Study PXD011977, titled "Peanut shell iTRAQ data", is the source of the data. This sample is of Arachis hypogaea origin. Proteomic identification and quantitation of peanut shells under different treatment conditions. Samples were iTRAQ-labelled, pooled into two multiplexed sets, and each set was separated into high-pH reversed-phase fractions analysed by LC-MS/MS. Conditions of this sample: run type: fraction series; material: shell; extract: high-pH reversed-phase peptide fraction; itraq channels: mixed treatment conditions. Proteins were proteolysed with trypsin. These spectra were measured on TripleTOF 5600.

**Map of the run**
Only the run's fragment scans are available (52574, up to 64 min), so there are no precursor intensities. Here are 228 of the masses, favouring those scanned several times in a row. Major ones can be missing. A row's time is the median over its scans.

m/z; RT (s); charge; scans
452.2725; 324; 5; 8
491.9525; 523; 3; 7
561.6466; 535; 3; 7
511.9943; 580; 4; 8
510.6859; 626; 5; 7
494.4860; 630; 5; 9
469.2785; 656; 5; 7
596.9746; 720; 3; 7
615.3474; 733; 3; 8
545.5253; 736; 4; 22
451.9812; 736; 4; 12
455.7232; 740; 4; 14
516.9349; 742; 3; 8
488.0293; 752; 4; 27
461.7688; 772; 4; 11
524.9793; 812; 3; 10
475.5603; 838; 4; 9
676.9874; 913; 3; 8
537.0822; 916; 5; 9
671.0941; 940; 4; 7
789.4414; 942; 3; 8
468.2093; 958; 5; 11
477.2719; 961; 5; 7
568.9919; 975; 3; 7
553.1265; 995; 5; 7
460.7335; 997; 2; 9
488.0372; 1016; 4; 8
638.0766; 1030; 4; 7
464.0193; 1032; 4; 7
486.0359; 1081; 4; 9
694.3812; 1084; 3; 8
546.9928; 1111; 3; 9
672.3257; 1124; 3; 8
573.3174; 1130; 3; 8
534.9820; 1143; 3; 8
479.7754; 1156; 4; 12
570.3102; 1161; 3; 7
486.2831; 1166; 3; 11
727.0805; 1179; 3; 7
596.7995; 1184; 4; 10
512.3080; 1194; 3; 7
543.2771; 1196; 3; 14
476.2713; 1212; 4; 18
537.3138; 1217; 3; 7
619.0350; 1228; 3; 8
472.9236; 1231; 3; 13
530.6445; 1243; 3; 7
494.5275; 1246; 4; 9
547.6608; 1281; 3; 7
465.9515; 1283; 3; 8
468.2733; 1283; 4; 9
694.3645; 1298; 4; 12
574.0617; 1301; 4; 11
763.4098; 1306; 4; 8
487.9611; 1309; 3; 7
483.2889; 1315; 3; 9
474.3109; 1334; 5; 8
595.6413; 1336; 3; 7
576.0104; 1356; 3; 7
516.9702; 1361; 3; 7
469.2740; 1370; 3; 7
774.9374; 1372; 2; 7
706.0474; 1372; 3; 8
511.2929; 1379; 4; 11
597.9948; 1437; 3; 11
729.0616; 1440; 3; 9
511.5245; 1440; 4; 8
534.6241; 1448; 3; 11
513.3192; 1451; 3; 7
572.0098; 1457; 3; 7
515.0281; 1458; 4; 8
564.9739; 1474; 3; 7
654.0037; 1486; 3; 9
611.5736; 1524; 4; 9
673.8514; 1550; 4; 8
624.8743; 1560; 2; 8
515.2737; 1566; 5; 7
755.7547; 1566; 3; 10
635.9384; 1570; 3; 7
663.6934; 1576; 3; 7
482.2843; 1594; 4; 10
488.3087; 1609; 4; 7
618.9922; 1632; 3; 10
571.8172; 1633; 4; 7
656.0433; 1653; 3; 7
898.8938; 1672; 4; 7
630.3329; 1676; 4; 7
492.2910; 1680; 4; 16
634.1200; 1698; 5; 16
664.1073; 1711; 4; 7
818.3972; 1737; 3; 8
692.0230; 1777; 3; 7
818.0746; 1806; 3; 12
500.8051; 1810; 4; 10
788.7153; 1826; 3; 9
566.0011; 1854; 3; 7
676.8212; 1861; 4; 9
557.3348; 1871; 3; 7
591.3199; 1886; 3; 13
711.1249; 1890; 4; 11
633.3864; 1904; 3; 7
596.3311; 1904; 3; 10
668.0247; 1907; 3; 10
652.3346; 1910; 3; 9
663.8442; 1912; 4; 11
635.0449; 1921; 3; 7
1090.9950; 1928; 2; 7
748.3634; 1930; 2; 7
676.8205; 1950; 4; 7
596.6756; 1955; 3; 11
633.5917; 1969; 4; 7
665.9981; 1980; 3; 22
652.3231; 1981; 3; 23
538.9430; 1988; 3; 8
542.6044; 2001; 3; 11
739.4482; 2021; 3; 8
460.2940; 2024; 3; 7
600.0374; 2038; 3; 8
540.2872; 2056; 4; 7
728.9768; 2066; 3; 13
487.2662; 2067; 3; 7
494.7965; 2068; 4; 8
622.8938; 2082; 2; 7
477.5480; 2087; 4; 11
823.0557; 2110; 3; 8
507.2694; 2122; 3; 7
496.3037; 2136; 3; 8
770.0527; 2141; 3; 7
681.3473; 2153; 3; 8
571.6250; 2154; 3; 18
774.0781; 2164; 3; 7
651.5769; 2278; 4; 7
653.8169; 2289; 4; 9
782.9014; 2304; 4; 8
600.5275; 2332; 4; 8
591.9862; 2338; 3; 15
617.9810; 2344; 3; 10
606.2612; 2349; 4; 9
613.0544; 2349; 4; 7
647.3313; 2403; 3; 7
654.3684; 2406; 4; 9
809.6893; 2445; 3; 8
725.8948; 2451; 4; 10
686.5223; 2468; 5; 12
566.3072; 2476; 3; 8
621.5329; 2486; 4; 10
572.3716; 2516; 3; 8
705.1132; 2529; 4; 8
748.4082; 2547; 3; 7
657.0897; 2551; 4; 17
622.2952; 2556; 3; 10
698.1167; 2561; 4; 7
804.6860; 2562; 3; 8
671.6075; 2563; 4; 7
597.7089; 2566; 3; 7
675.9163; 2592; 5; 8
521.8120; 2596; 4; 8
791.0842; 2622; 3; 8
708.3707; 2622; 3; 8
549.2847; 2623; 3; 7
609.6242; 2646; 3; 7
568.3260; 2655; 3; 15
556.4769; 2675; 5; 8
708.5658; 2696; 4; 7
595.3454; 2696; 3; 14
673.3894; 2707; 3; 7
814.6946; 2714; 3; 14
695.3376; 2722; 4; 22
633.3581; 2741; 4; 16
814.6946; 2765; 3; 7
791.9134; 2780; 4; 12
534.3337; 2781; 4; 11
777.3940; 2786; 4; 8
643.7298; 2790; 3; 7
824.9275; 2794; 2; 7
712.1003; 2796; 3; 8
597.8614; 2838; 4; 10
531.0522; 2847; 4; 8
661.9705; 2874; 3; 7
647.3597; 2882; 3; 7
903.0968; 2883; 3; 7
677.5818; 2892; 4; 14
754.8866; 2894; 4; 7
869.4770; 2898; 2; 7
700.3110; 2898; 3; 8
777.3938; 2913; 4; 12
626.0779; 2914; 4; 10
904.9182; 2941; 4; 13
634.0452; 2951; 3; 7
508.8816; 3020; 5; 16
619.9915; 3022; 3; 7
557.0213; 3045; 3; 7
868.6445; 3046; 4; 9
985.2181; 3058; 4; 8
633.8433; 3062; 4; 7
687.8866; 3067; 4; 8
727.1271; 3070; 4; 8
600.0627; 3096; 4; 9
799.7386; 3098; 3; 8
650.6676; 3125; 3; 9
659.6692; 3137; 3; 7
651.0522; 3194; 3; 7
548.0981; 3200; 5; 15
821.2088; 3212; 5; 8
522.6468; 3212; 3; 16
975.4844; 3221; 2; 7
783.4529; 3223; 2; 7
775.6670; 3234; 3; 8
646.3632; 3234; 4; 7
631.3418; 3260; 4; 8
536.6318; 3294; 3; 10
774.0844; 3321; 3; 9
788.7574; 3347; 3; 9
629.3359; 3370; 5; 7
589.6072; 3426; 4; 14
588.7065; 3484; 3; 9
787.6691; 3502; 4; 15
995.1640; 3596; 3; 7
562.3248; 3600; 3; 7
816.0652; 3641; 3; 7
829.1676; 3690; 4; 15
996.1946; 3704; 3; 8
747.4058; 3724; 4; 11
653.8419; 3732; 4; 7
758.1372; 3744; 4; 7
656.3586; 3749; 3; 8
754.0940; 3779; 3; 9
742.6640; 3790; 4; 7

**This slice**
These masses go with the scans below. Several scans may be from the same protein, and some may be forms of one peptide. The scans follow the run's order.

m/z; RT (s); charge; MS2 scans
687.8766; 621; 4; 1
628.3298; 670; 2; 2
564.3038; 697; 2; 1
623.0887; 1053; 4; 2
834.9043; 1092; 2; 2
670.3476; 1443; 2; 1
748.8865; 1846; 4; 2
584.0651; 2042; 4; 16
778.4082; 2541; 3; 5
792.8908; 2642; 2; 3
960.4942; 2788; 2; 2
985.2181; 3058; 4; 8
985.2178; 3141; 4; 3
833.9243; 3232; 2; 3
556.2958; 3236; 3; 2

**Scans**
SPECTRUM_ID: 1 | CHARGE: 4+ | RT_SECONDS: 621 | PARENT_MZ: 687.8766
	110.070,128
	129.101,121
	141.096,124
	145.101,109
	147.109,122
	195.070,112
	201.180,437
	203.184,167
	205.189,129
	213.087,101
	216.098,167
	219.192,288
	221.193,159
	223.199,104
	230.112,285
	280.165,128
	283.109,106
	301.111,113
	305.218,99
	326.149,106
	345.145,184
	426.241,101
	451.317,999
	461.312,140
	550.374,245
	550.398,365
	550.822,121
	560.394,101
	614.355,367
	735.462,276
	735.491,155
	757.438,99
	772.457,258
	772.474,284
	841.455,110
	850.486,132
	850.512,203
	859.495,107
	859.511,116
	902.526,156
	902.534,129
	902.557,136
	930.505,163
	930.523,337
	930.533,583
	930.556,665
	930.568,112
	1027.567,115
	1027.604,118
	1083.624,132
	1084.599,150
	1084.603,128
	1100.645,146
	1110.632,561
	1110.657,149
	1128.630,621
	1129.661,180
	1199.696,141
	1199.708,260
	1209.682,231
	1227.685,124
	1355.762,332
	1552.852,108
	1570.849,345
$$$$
Annotated peaks:
y1 +K[iTRAQ8plex]	451.317
y4 +GQV	735.462
y5 +D	850.486
b1 +[iTRAQ8plex]-R	461.312
b4 +VPD	772.457
b5 +S	859.495
b6 +A	930.533
b7 +P	1027.567
b8 +T	1128.630
b9 +V	1227.685
b9²⁺	614.355
b10 +Q	1355.762
b13 +TGG	1570.849
b8-H2O	1110.632
b9-H2O	1209.682
b13-H2O	1552.852
a6	902.534
a9	1199.708
int TGG	216.098
Top candidate: [iTRAQ8plex]-RVPDSAPTVQTGGVTQDGQVK[iTRAQ8plex]
ID confidence: 0.99
From: Peroxisomal membrane protein PEX14 (Ahy_A01g001958, A0A445EPS2)

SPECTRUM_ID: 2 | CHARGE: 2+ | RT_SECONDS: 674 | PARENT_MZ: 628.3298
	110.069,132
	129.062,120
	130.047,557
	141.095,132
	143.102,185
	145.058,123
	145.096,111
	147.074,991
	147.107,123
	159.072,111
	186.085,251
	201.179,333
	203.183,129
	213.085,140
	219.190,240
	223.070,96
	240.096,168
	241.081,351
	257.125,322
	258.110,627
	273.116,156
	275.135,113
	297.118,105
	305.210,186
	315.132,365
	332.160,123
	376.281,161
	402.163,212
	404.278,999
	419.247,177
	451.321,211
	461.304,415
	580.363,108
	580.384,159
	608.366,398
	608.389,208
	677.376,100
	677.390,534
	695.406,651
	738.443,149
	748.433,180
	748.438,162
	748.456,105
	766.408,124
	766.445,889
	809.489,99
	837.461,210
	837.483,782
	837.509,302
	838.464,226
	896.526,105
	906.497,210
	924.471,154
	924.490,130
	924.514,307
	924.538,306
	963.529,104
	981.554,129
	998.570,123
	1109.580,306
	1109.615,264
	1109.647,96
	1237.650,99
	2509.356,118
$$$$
Annotated peaks:
y1 +Q	147.074
y2 +Q	275.135
y3 +G	332.160
b1 +[iTRAQ8plex]-V	404.278
b2 +G	461.304
b3 +F	608.366
b4 +S	695.406
b5 +A	766.445
b6 +A	837.483
b7 +S	924.514
b9 +GQ	1109.580
y1-NH3	130.047
y2-H2O	257.125
y2-NH3	258.110
y3-NH3	315.132
y4-NH3	402.163
b4-H2O	677.390
b5-H2O	748.433
b7-H2O	906.497
b8-H2O	963.529
a1	376.281
a3	580.384
a5	738.443
a6	809.489
Top candidate: [iTRAQ8plex]-VGFSAASGQQ
ID confidence: 0.99
From: Alpha-methyl-mannoside-specific lectin (Ahy_B09g098983, A0A444XSL4)

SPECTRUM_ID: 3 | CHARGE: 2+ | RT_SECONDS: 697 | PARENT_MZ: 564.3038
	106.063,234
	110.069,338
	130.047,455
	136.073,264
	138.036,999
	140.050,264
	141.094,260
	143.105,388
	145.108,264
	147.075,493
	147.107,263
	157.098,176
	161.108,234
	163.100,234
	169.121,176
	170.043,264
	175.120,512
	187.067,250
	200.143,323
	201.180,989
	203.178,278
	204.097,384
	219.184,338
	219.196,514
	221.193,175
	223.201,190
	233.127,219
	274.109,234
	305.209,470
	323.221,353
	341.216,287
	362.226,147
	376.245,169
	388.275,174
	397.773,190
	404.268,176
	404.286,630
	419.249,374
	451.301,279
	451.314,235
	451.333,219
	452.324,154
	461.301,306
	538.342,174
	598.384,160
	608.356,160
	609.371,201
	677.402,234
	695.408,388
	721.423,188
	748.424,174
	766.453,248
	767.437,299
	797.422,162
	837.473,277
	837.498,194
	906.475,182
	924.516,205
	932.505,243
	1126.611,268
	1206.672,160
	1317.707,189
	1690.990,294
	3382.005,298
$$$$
Compared with scan 2, the neutral mass is about 128.05 Da lighter. Recurring here: scan 2's b1, b2, b4, b5, b6, b7 and y1.
Annotated peaks:
y1 +Q	147.075
y2 +G	204.097
b1 +[iTRAQ8plex]-V	404.286
b2 +G	461.301
b4 +FS	695.408
b5 +A	766.453
b6 +A	837.473
b7 +S	924.516
y3-NH3	274.109
b4-H2O	677.402
b5-H2O	748.424
Top candidate: [iTRAQ8plex]-VGFSAASGQ
ID confidence: 0.99
From: Alpha-methyl-mannoside-specific lectin (Ahy_B09g098983, A0A444XSL4)

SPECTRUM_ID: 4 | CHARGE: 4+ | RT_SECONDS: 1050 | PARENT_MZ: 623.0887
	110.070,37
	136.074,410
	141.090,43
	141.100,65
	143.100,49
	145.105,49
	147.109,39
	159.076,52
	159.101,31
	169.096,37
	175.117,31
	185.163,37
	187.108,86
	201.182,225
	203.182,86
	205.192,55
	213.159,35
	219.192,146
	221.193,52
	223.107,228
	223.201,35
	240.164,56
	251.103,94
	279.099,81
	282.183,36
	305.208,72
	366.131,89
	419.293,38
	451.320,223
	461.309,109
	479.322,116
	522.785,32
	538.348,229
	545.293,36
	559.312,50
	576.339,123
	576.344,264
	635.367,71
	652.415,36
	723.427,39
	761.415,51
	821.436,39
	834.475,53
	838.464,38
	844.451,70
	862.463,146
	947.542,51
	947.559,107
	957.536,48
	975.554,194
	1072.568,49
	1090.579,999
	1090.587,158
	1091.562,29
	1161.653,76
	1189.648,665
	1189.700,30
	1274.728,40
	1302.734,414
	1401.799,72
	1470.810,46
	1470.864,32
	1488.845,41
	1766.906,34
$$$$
Annotated peaks:
y1 +K[iTRAQ8plex]	451.320
y2 +S	538.348
y4 +AN	723.427
y5 +D	838.464
b1 +[iTRAQ8plex]-R	461.309
b2 +N[Deamidated]	576.339
b4 +GQ	761.415
b5 +T	862.463
b6 +L	975.554
b7 +N[Deamidated]	1090.579
b8 +V	1189.648
b9 +L	1302.734
b10 +V	1401.799
b11 +S	1488.845
b13 +YD	1766.906
y3-NH3	635.367
y5-NH3	821.436
b2-NH3	559.312
b5-H2O	844.451
b6-H2O	957.536
b7-H2O	1072.568
b11-H2O	1470.810
a5	834.475
a6	947.559
a8	1161.653
a9	1274.728
int VS-H2O	169.096
int VL-CO	185.163
int VS	187.108
int VL	213.159
int SY-CO	223.107
int SY	251.103
int YD	279.099
int SYD	366.131
Y immonium	136.074
Top candidate: [iTRAQ8plex]-RN[Deamidated]GQTLN[Deamidated]VLVSYDANSK[iTRAQ8plex]
ID confidence: 0.98
From: Alpha-methyl-mannoside-specific lectin (Ahy_B09g098983, A0A444XSL4)

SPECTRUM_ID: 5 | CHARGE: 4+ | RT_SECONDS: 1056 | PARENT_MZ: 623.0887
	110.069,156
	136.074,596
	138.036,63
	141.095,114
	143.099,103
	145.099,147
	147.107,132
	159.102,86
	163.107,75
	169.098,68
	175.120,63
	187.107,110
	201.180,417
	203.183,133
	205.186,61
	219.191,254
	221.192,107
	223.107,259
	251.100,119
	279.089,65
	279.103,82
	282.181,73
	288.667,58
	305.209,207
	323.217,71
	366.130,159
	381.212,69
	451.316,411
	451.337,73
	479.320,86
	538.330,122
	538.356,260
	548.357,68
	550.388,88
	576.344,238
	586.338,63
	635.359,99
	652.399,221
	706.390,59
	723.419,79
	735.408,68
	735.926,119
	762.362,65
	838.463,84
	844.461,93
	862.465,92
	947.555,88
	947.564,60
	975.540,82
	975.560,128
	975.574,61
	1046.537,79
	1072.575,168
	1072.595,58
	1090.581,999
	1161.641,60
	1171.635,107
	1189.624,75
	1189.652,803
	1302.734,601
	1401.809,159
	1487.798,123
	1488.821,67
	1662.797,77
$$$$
Same precursor as scan 4 and at about the same time. The peaks in common include that scan's b8, b9, b10, b11, y1, y2, y4 and y5.
Annotated peaks:
y1 +K[iTRAQ8plex]	451.316
y2 +S	538.356
y3 +N	652.399
y4 +A	723.419
y5 +D	838.463
b2 +[iTRAQ8plex]-RN[Deamidated]	576.344
b4²⁺ +GQ	381.212
b5 +T	862.465
b6 +L	975.560
b7 +N[Deamidated]	1090.581
b8 +V	1189.652
b9 +L	1302.734
b10 +V	1401.809
b11 +S	1488.821
y3-NH3	635.359
y4-NH3	706.390
b5-H2O	844.461
b7-H2O	1072.575
b8-H2O	1171.635
b11-H2O²⁺	735.926
a2	548.357
a6	947.564
int VS-H2O	169.098
int VS	187.107
int SYD	366.130
Y immonium	136.074
Top candidate: [iTRAQ8plex]-RN[Deamidated]GQTLN[Deamidated]VLVSYDANSK[iTRAQ8plex]
ID confidence: 0.95
From: Alpha-methyl-mannoside-specific lectin (Ahy_B09g098983, A0A444XSL4)

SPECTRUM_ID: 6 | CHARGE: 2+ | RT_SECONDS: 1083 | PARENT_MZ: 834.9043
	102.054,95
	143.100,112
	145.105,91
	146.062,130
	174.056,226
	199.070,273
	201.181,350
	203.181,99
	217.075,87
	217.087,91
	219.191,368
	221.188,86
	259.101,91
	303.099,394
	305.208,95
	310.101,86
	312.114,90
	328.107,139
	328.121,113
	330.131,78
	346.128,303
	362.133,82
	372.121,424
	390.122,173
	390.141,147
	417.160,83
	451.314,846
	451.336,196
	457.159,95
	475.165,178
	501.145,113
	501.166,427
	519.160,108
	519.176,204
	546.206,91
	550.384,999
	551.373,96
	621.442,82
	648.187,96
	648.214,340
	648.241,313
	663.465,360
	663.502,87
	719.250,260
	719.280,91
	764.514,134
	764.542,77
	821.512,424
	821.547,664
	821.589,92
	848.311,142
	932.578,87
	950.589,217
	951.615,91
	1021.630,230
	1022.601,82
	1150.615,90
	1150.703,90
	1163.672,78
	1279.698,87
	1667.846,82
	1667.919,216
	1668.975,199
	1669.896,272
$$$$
Annotated peaks:
y1 +K[iTRAQ8plex]	451.314
y2 +V	550.384
y3 +I	663.465
y4 +T	764.514
y5 +G	821.547
y6 +E	950.589
y7 +A	1021.630
y9 +EE	1279.698
b1 +[Acetyl]-M	174.056
b2 +E	303.099
b4 +SE	519.176
b5 +E	648.214
b6 +A	719.250
b7 +E	848.311
y6-H2O	932.578
b3-H2O	372.121
b4-H2O	501.166
a1	146.062
a3	362.133
int SEEA	417.160
int ESEE	475.165
E immonium	102.054
Top candidate: [Acetyl]-MESEEAEGTIVK[iTRAQ8plex]
ID confidence: 0.99
From: Fe2OG dioxygenase domain-containing protein (Ahy_B08g092093, A0A444Y364)

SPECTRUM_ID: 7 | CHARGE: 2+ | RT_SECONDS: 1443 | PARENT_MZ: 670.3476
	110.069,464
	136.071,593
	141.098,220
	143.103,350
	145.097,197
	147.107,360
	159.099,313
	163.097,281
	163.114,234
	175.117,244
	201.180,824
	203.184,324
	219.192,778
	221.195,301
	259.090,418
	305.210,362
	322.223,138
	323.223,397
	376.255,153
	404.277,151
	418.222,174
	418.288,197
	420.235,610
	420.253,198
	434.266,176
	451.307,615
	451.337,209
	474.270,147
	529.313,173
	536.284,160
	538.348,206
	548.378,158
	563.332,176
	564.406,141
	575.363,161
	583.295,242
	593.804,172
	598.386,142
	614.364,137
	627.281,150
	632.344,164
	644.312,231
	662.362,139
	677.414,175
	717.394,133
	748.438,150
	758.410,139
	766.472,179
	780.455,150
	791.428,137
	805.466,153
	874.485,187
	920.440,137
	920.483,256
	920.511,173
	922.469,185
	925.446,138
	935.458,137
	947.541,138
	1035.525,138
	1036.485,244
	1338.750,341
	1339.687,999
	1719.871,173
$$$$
Annotated peaks:
y1 +R	175.117
y3 +WG	418.222
y5 +PE	644.312
y7 +YL	920.440
b1 +[iTRAQ8plex]-D	420.235
b2 +Y	583.295
b5 +LPE	922.469
y5-NH3	627.281
parent	1339.687
Y immonium	136.071
tag ion	305.210
Top candidate: [iTRAQ8plex]-DYLPEWGR
ID confidence: 0.90
From: Alpha-methyl-mannoside-specific lectin (Ahy_B09g098983, A0A444XSL4)

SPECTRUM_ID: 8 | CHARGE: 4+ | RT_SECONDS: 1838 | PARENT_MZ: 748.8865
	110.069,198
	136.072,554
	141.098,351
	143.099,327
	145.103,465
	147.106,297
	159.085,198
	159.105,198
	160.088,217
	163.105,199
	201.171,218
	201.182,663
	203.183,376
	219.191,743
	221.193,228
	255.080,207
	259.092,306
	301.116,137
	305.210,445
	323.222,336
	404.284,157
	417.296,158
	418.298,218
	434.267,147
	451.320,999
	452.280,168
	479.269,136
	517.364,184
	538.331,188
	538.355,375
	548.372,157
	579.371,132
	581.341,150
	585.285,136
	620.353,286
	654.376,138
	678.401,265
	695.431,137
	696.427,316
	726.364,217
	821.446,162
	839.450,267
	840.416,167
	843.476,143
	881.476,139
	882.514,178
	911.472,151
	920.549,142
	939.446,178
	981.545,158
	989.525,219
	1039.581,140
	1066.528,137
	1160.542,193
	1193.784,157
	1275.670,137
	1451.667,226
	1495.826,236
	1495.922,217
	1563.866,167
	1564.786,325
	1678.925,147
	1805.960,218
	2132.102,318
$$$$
Annotated peaks:
y1 +K[iTRAQ8plex]	451.320
y2 +S	538.355
y4 +SA	696.427
y5 +F	843.476
b1 +[iTRAQ8plex]-F	452.280
b5	939.446
b9²⁺	726.364
b10 +I	1564.786
b11²⁺ +L	839.450
b12 +Q	1805.960
y4-H2O	678.401
b16-H2O	2132.102
b16-H2O²⁺	1066.528
int QGD	301.116
Top candidate: [iTRAQ8plex]-FEQDDERNLILQGDATFSASK[iTRAQ8plex]
ID confidence: 0.99
From: Alpha-methyl-mannoside-specific lectin (Ahy_B09g098983, A0A444XSL4)

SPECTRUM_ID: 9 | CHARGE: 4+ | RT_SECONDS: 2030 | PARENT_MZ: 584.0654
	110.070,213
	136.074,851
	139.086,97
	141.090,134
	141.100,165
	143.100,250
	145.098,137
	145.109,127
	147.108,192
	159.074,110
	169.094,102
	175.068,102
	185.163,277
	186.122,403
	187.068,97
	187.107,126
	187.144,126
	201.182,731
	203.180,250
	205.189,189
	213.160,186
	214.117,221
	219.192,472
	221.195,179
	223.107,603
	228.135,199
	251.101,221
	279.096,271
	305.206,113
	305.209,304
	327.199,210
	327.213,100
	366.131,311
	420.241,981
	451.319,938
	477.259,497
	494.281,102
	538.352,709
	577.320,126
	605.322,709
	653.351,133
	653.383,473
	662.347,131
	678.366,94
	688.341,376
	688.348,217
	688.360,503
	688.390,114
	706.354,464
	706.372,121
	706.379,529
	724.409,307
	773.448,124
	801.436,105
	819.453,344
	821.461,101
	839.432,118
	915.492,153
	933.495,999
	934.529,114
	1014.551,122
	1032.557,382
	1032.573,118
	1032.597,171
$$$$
Relative to scan 4, the neutral mass is about 156.09 Da lighter. Recurring here: that scan's y1 and y2. Moved by the same mass: that scan's b2 to 420.241 (b1 here), b4 to 605.322 (b3 here), b5 to 706.372 (b4 here), b6 to 819.453 (b5 here).
Annotated peaks:
y1 +K[iTRAQ8plex]	451.319
y2 +S	538.352
y3 +N[Deamidated]	653.383
y4 +A	724.409
y5 +D	839.432
b1 +[iTRAQ8plex]-N[Deamidated]	420.241
b2 +G	477.259
b3 +Q	605.322
b4 +T	706.372
b5 +L	819.453
b6 +N	933.495
b7 +V	1032.557
b4-H2O	688.360
b5-H2O	801.436
b6-H2O	915.492
b7-H2O	1014.551
a3	577.320
int VL-CO	185.163
int VS	187.107
int VL	213.160
int NV	214.117
int SY-CO	223.107
int LN	228.135
int SY	251.101
int YD	279.096
int SYD	366.131
Y immonium	136.074
Top candidate: [iTRAQ8plex]-N[Deamidated]GQTLNVLVSYDAN[Deamidated]SK[iTRAQ8plex]
ID confidence: 0.98
From: Alpha-methyl-mannoside-specific lectin (Ahy_B09g098983, A0A444XSL4)

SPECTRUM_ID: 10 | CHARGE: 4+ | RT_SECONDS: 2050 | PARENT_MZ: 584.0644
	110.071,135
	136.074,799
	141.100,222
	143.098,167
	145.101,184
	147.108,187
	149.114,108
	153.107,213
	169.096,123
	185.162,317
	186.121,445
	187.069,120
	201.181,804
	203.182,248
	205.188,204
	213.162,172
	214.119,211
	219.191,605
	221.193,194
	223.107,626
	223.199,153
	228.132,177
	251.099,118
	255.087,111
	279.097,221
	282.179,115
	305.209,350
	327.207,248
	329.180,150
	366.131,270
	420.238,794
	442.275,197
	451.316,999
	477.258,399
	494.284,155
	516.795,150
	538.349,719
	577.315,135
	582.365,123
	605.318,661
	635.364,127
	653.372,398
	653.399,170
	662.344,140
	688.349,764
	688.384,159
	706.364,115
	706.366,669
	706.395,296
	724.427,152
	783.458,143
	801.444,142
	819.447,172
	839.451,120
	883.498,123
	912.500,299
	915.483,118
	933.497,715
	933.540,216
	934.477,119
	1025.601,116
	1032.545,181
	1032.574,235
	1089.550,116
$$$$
The same precursor as scan 9 and at about the same time. Recurring here: scan 9's b4, b5, b6, b7, y1, y2, y3 and y5.
Annotated peaks:
y1 +K[iTRAQ8plex]	451.316
y2 +S	538.349
y3 +N[Deamidated]	653.372
y4 +A	724.427
y5 +D	839.451
y7 +SY	1089.550
b1 +[iTRAQ8plex]-N[Deamidated]	420.238
b2 +G	477.258
b3 +Q	605.318
b4 +T	706.366
b5 +L	819.447
b6 +N	933.497
b7 +V	1032.574
y3-H2O	635.364
y4-H2O	706.395
b4-H2O	688.349
b5-H2O	801.444
b6-H2O	915.483
a3	577.315
int NV-CO	186.121
int DA	187.069
int NV	214.119
int LN	228.132
int YD	279.097
int TLN	329.180
int SYD	366.131
Y immonium	136.074
tag ion	305.209
Top candidate: [iTRAQ8plex]-N[Deamidated]GQTLNVLVSYDAN[Deamidated]SK[iTRAQ8plex]
ID confidence: 0.80
Close rivals: [iTRAQ8plex]-N[Deamidated]GQTLNVLVSYDANSK[iTRAQ8plex] selected as M+1 (0.15)
Deamidation and a 13C precursor both add about 1 Da.
From: Alpha-methyl-mannoside-specific lectin (Ahy_B09g098983, A0A444XSL4)

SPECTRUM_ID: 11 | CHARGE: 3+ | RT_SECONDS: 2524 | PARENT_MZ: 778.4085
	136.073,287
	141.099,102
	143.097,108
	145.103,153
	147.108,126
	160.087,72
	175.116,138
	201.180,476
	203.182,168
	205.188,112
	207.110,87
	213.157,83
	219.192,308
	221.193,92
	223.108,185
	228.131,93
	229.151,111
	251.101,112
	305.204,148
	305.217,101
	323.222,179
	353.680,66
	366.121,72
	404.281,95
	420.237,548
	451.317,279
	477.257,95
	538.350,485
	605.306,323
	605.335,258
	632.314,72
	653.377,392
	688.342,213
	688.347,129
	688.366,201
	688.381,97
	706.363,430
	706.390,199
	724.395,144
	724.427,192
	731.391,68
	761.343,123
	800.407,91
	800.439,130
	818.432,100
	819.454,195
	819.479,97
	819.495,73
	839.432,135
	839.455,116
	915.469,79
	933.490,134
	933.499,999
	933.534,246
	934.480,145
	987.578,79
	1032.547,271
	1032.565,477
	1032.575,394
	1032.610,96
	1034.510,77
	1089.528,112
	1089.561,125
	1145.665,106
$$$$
Same neutral mass as scan 9, at another charge, but 8 min later. Shared peaks include scan 9's b4, b5, b6, b7, y1, y2, y3 and y5.
Annotated peaks:
y1 +K[iTRAQ8plex]	451.317
y2 +S	538.350
y3 +N[Deamidated]	653.377
y4 +A	724.427
y5 +D	839.432
y7 +SY	1089.528
b1 +[iTRAQ8plex]-N[Deamidated]	420.237
b2 +G	477.257
b4 +QT	706.363
b5 +L	819.454
b6 +N	933.490
b7 +V	1032.565
b8 +L	1145.665
y4-H2O	706.390
b4-H2O	688.347
b6-H2O	915.469
Top candidate: [iTRAQ8plex]-N[Deamidated]GQTLNVLVSYDAN[Deamidated]SK[iTRAQ8plex]
ID confidence: 0.99
From: Alpha-methyl-mannoside-specific lectin (Ahy_B09g098983, A0A444XSL4)

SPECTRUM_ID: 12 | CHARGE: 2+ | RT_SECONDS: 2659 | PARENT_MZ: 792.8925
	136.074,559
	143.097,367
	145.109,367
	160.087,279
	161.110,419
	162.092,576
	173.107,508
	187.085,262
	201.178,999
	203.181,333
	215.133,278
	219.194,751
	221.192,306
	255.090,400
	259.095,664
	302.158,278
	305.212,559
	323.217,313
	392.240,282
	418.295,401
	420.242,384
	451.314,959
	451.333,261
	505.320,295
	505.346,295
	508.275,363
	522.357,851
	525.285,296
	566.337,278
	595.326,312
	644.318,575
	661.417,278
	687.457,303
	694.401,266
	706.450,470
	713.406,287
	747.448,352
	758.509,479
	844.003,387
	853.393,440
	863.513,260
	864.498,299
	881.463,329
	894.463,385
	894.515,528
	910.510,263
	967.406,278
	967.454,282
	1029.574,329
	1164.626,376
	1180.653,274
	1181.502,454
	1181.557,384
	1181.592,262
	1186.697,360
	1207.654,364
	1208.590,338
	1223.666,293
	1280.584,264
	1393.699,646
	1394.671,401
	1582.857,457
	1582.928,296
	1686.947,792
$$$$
Annotated peaks: none
Top candidate: unknown

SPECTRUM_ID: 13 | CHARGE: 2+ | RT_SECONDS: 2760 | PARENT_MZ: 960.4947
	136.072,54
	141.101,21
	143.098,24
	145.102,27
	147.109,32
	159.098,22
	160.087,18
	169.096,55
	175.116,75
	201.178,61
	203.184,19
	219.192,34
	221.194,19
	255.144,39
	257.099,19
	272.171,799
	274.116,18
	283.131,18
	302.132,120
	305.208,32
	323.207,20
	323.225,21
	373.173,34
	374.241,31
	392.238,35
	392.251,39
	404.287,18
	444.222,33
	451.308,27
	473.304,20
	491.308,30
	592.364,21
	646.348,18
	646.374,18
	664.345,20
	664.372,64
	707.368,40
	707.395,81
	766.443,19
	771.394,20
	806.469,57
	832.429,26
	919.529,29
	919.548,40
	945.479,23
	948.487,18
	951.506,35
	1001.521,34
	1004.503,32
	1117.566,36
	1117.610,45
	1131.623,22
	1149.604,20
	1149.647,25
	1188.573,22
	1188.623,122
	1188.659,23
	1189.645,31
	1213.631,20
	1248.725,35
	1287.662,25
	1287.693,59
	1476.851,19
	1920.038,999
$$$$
Annotated peaks:
y1 +R	175.116
y2 +P	272.171
y4 +GD	444.222
y7 +VVE	771.394
y11	1213.631
b1 +[iTRAQ8plex]-S	392.238
b2 +V	491.308
b3 +T	592.364
b4 +D	707.395
b5 +V	806.469
b6 +I	919.548
b8 +TE	1149.647
y2-NH3	255.144
b2-H2O	473.304
b8-H2O	1131.623
parent-H2O²⁺	951.506
Top candidate: [iTRAQ8plex]-SVTDVITEVVEGDPR
ID confidence: 0.99
From: Universal stress protein (B4UW73)

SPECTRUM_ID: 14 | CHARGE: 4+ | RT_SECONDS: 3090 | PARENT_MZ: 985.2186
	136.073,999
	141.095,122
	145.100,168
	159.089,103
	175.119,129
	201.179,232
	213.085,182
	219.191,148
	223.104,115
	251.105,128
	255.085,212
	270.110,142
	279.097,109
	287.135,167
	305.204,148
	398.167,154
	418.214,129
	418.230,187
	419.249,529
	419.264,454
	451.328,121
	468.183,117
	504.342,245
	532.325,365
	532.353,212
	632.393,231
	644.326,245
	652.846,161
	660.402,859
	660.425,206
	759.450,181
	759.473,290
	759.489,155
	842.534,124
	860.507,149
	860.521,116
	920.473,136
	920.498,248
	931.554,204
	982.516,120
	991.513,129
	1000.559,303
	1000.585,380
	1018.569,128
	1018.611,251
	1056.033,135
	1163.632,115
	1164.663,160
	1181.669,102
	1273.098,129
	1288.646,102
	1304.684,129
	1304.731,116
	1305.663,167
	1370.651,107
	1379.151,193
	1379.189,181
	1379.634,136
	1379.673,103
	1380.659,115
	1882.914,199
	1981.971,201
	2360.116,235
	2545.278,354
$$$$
Compared with scan 7, this peptide measures about 2598.16 Da heavier. Shared peaks include scan 7's y1, y3 and y5.
Annotated peaks:
y1 +R	175.119
y3 +WG	418.214
y5 +PE	644.326
y7 +YL	920.473
y10 +LRD	1304.684
y10²⁺	652.846
y15	1882.914
y16 +V	1981.971
y19 +SYQ	2360.116
y21²⁺ +GQ	1273.098
y23²⁺ +PD	1379.151
b1 +[iTRAQ8plex]-N	419.249
b3 +LQ	660.402
b4 +V	759.473
b5 +T	860.521
b6 +A	931.554
b7 +S	1018.569
b8 +Y	1181.669
y23-NH3²⁺	1370.651
b7-H2O	1000.585
b8-H2O	1163.632
a2	504.342
a3	632.393
int SY	251.105
int PDG	270.110
int DY	279.097
int PDGQ	398.167
Y immonium	136.073
Top candidate: [iTRAQ8plex]-NLQVTASYPDGQSYQVSYNVDLRDYLPEWGR
ID confidence: 0.99
From: Alpha-methyl-mannoside-specific lectin (Ahy_B09g098983, A0A444XSL4)

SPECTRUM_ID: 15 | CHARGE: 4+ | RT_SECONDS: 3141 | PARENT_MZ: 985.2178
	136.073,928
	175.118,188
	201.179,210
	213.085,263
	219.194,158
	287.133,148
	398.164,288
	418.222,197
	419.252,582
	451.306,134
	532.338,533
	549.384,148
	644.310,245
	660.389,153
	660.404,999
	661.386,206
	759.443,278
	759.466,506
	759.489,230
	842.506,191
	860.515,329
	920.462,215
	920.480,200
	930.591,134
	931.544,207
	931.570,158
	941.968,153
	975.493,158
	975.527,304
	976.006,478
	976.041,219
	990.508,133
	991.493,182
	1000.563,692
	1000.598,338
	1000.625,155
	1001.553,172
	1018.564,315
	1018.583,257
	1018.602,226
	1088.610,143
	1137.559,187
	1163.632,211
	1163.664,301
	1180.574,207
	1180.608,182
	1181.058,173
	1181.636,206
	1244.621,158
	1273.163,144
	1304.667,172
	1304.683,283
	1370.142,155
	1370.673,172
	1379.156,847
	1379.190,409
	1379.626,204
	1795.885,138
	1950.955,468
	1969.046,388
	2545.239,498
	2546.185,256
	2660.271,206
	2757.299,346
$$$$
Same precursor as scan 14. The peaks in common include that scan's b6, b7, y1, y3, y5, y7, y10 and y23²⁺.
Annotated peaks:
y1 +R	175.118
y3 +WG	418.222
y5 +PE	644.310
y7 +YL	920.462
y10 +LRD	1304.667
y14	1795.885
y15²⁺ +S	941.968
y16²⁺ +V	991.493
y19²⁺ +SYQ	1180.574
y20²⁺ +Q	1244.621
y21 +G	2545.239
y22 +D	2660.271
y23 +P	2757.299
y23²⁺	1379.156
b1 +[iTRAQ8plex]-N	419.252
b2 +L	532.338
b3 +Q	660.404
b4 +V	759.466
b5 +T	860.515
b6 +A	931.544
b7 +S	1018.583
b8 +Y	1181.636
y23-H2O²⁺	1370.142
b5-H2O	842.506
b7-H2O	1000.563
b7-NH3	1001.553
b8-H2O	1163.632
int PD	213.085
Y immonium	136.073
Top candidate: [iTRAQ8plex]-NLQVTASYPDGQSYQVSYNVDLRDYLPEWGR
ID confidence: 0.99
From: Alpha-methyl-mannoside-specific lectin (Ahy_B09g098983, A0A444XSL4)

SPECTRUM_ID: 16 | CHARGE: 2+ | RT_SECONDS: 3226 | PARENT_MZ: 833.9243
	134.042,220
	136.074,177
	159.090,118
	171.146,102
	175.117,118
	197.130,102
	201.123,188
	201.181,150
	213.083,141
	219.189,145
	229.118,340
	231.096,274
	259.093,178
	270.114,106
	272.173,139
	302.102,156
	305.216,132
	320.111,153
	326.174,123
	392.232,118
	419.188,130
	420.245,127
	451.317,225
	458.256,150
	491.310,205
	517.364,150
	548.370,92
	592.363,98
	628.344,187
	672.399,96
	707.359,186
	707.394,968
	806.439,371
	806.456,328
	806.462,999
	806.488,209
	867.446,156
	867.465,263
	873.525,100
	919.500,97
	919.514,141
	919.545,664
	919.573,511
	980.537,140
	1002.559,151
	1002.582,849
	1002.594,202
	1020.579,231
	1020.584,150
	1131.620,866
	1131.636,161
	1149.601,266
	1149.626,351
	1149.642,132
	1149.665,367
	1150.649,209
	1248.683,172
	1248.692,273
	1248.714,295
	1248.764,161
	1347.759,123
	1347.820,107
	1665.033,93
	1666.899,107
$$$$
Relative to scan 13, this peptide measures about 253.14 Da lighter. Recurring here: scan 13's b2, b3, b4, b5, b6 and b8.
Annotated peaks:
y3 +EGD	320.111
b2 +[iTRAQ8plex]-SV	491.310
b3 +T	592.363
b4 +D	707.394
b5 +V	806.456
b6 +I	919.545
b7 +T	1020.584
b8 +E	1149.626
b9 +V	1248.692
b10 +V	1347.759
y3-H2O	302.102
b7-H2O	1002.582
b8-H2O	1131.620
Top candidate: [iTRAQ8plex]-SVTDVITEVVEGD
ID confidence: 0.99
From: Universal stress protein (B4UW73)

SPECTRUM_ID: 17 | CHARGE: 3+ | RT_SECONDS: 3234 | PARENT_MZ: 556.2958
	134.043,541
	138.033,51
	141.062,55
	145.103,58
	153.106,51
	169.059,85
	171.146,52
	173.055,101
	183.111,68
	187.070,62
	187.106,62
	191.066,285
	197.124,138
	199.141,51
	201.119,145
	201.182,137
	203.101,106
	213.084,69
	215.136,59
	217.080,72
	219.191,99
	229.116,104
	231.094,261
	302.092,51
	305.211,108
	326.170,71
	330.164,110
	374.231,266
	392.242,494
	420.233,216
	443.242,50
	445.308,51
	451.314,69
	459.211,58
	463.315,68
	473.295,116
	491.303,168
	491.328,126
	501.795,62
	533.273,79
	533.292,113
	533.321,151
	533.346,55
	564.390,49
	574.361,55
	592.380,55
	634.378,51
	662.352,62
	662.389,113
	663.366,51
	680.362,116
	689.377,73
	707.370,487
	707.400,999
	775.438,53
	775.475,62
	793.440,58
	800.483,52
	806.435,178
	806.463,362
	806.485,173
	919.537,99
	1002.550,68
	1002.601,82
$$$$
Same neutral mass as scan 16, at another charge and at about the same time. Recurring here: that scan's b4, b5 and b6.
Annotated peaks:
y1 +D	134.043
y2 +G	191.066
b1 +[iTRAQ8plex]-S	392.242
b4 +VTD	707.400
b5 +V	806.463
b6 +I	919.537
y2-H2O	173.055
b2-H2O	473.295
b3-H2O	574.361
b4-H2O	689.377
a2	463.315
int TEV	330.164
tag ion	305.211
Top candidate: [iTRAQ8plex]-SVTDVITEVVEGD
ID confidence: 0.99
From: Universal stress protein (B4UW73)

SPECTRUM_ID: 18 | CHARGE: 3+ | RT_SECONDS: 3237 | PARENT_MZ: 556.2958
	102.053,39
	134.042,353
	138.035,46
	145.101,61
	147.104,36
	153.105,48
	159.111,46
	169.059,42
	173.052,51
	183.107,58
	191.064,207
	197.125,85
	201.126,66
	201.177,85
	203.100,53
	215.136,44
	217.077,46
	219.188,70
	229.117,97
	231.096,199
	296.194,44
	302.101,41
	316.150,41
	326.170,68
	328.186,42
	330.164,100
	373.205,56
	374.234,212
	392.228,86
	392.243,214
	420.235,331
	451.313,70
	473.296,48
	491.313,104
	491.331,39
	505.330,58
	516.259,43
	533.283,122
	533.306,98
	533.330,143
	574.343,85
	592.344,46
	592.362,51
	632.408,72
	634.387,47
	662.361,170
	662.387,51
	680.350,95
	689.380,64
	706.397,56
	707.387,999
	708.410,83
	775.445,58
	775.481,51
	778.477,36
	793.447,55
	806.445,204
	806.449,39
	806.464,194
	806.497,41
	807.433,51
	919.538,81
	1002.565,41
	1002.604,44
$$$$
The same precursor as scan 17 and at about the same time. Recurring here: that scan's b1, b4, b5, b6 and y2.
Annotated peaks:
y2 +GD	191.064
b1 +[iTRAQ8plex]-S	392.243
b2 +V	491.313
b3 +T	592.362
b4 +D	707.387
b5 +V	806.449
b6 +I	919.538
y3-H2O	302.101
b2-H2O	473.296
b3-H2O	574.343
b4-H2O	689.380
b7-H2O	1002.565
int VTD	316.150
int DVI	328.186
int TEV	330.164
E immonium	102.053
Top candidate: [iTRAQ8plex]-SVTDVITEVVEGD
ID confidence: 0.99
From: Universal stress protein (B4UW73)

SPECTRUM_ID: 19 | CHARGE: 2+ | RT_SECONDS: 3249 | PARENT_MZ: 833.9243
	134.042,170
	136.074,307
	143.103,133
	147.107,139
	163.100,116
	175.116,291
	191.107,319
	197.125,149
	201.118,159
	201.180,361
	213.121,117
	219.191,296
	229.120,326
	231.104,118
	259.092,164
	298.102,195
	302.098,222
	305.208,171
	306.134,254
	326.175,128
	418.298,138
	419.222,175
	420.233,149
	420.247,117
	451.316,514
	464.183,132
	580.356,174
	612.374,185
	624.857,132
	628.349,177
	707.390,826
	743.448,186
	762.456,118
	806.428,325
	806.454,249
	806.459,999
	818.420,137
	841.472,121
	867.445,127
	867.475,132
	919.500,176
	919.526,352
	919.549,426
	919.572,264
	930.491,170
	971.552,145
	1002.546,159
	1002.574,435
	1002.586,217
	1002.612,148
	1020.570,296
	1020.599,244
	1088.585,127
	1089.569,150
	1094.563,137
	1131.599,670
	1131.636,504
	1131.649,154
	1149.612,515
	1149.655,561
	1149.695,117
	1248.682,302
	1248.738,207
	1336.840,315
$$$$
The same precursor as scan 16 and at about the same time. Shared peaks include that scan's b4, b5, b6, b7, b8 and b9.
Annotated peaks:
b4	707.390
b5 +V	806.454
b6 +I	919.549
b7 +T	1020.599
b8 +E	1149.612
b9 +V	1248.682
y3-H2O	302.098
b7-H2O	1002.574
b8-H2O	1131.636
Top candidate: [iTRAQ8plex]-SVTDVITEVVEGD
ID confidence: 0.99
From: Universal stress protein (B4UW73)

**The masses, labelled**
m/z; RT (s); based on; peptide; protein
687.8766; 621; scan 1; [iTRAQ8plex]-RVPDSAPTVQTGGVTQDGQVK[iTRAQ8plex]; Peroxisomal membrane protein PEX14 (A0A445EPS2)
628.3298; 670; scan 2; [iTRAQ8plex]-VGFSAASGQQ; Alpha-methyl-mannoside-specific lectin (A0A444XSL4)
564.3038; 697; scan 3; [iTRAQ8plex]-VGFSAASGQ; Alpha-methyl-mannoside-specific lectin (A0A444XSL4)
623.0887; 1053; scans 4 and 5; [iTRAQ8plex]-RN[Deamidated]GQTLN[Deamidated]VLVSYDANSK[iTRAQ8plex]; Alpha-methyl-mannoside-specific lectin (A0A444XSL4)
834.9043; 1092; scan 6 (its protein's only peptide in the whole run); [Acetyl]-MESEEAEGTIVK[iTRAQ8plex]; Fe2OG dioxygenase domain-containing protein (A0A444Y364) (rests on one peptide)
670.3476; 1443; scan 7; [iTRAQ8plex]-DYLPEWGR; Alpha-methyl-mannoside-specific lectin (A0A444XSL4)
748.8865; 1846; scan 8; [iTRAQ8plex]-FEQDDERNLILQGDATFSASK[iTRAQ8plex]; Alpha-methyl-mannoside-specific lectin (A0A444XSL4)
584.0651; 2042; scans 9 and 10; [iTRAQ8plex]-N[Deamidated]GQTLNVLVSYDAN[Deamidated]SK[iTRAQ8plex]; Alpha-methyl-mannoside-specific lectin (A0A444XSL4)
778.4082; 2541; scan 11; [iTRAQ8plex]-N[Deamidated]GQTLNVLVSYDAN[Deamidated]SK[iTRAQ8plex]; Alpha-methyl-mannoside-specific lectin (A0A444XSL4)
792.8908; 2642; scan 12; no label; -
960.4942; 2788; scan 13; [iTRAQ8plex]-SVTDVITEVVEGDPR; Universal stress protein (B4UW73)
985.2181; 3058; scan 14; [iTRAQ8plex]-NLQVTASYPDGQSYQVSYNVDLRDYLPEWGR; Alpha-methyl-mannoside-specific lectin (A0A444XSL4)
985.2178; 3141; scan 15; [iTRAQ8plex]-NLQVTASYPDGQSYQVSYNVDLRDYLPEWGR; Alpha-methyl-mannoside-specific lectin (A0A444XSL4)
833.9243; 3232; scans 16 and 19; [iTRAQ8plex]-SVTDVITEVVEGD; Universal stress protein (B4UW73)
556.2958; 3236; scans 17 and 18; [iTRAQ8plex]-SVTDVITEVVEGD; Universal stress protein (B4UW73)

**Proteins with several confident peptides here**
- Scans 2, 3, 4, 5, 7, 8, 9, 10, 11, 14 and 15: 7 peptides of Alpha-methyl-mannoside-specific lectin (Ahy_B09g098983, A0A444XSL4). These scans cover residues 37-57 and 193-250 of its 280 residues.
- Scans 13, 16, 17, 18 and 19: 2 peptides of Universal stress protein (B4UW73). These scans cover residues 97-111 of its 181 residues.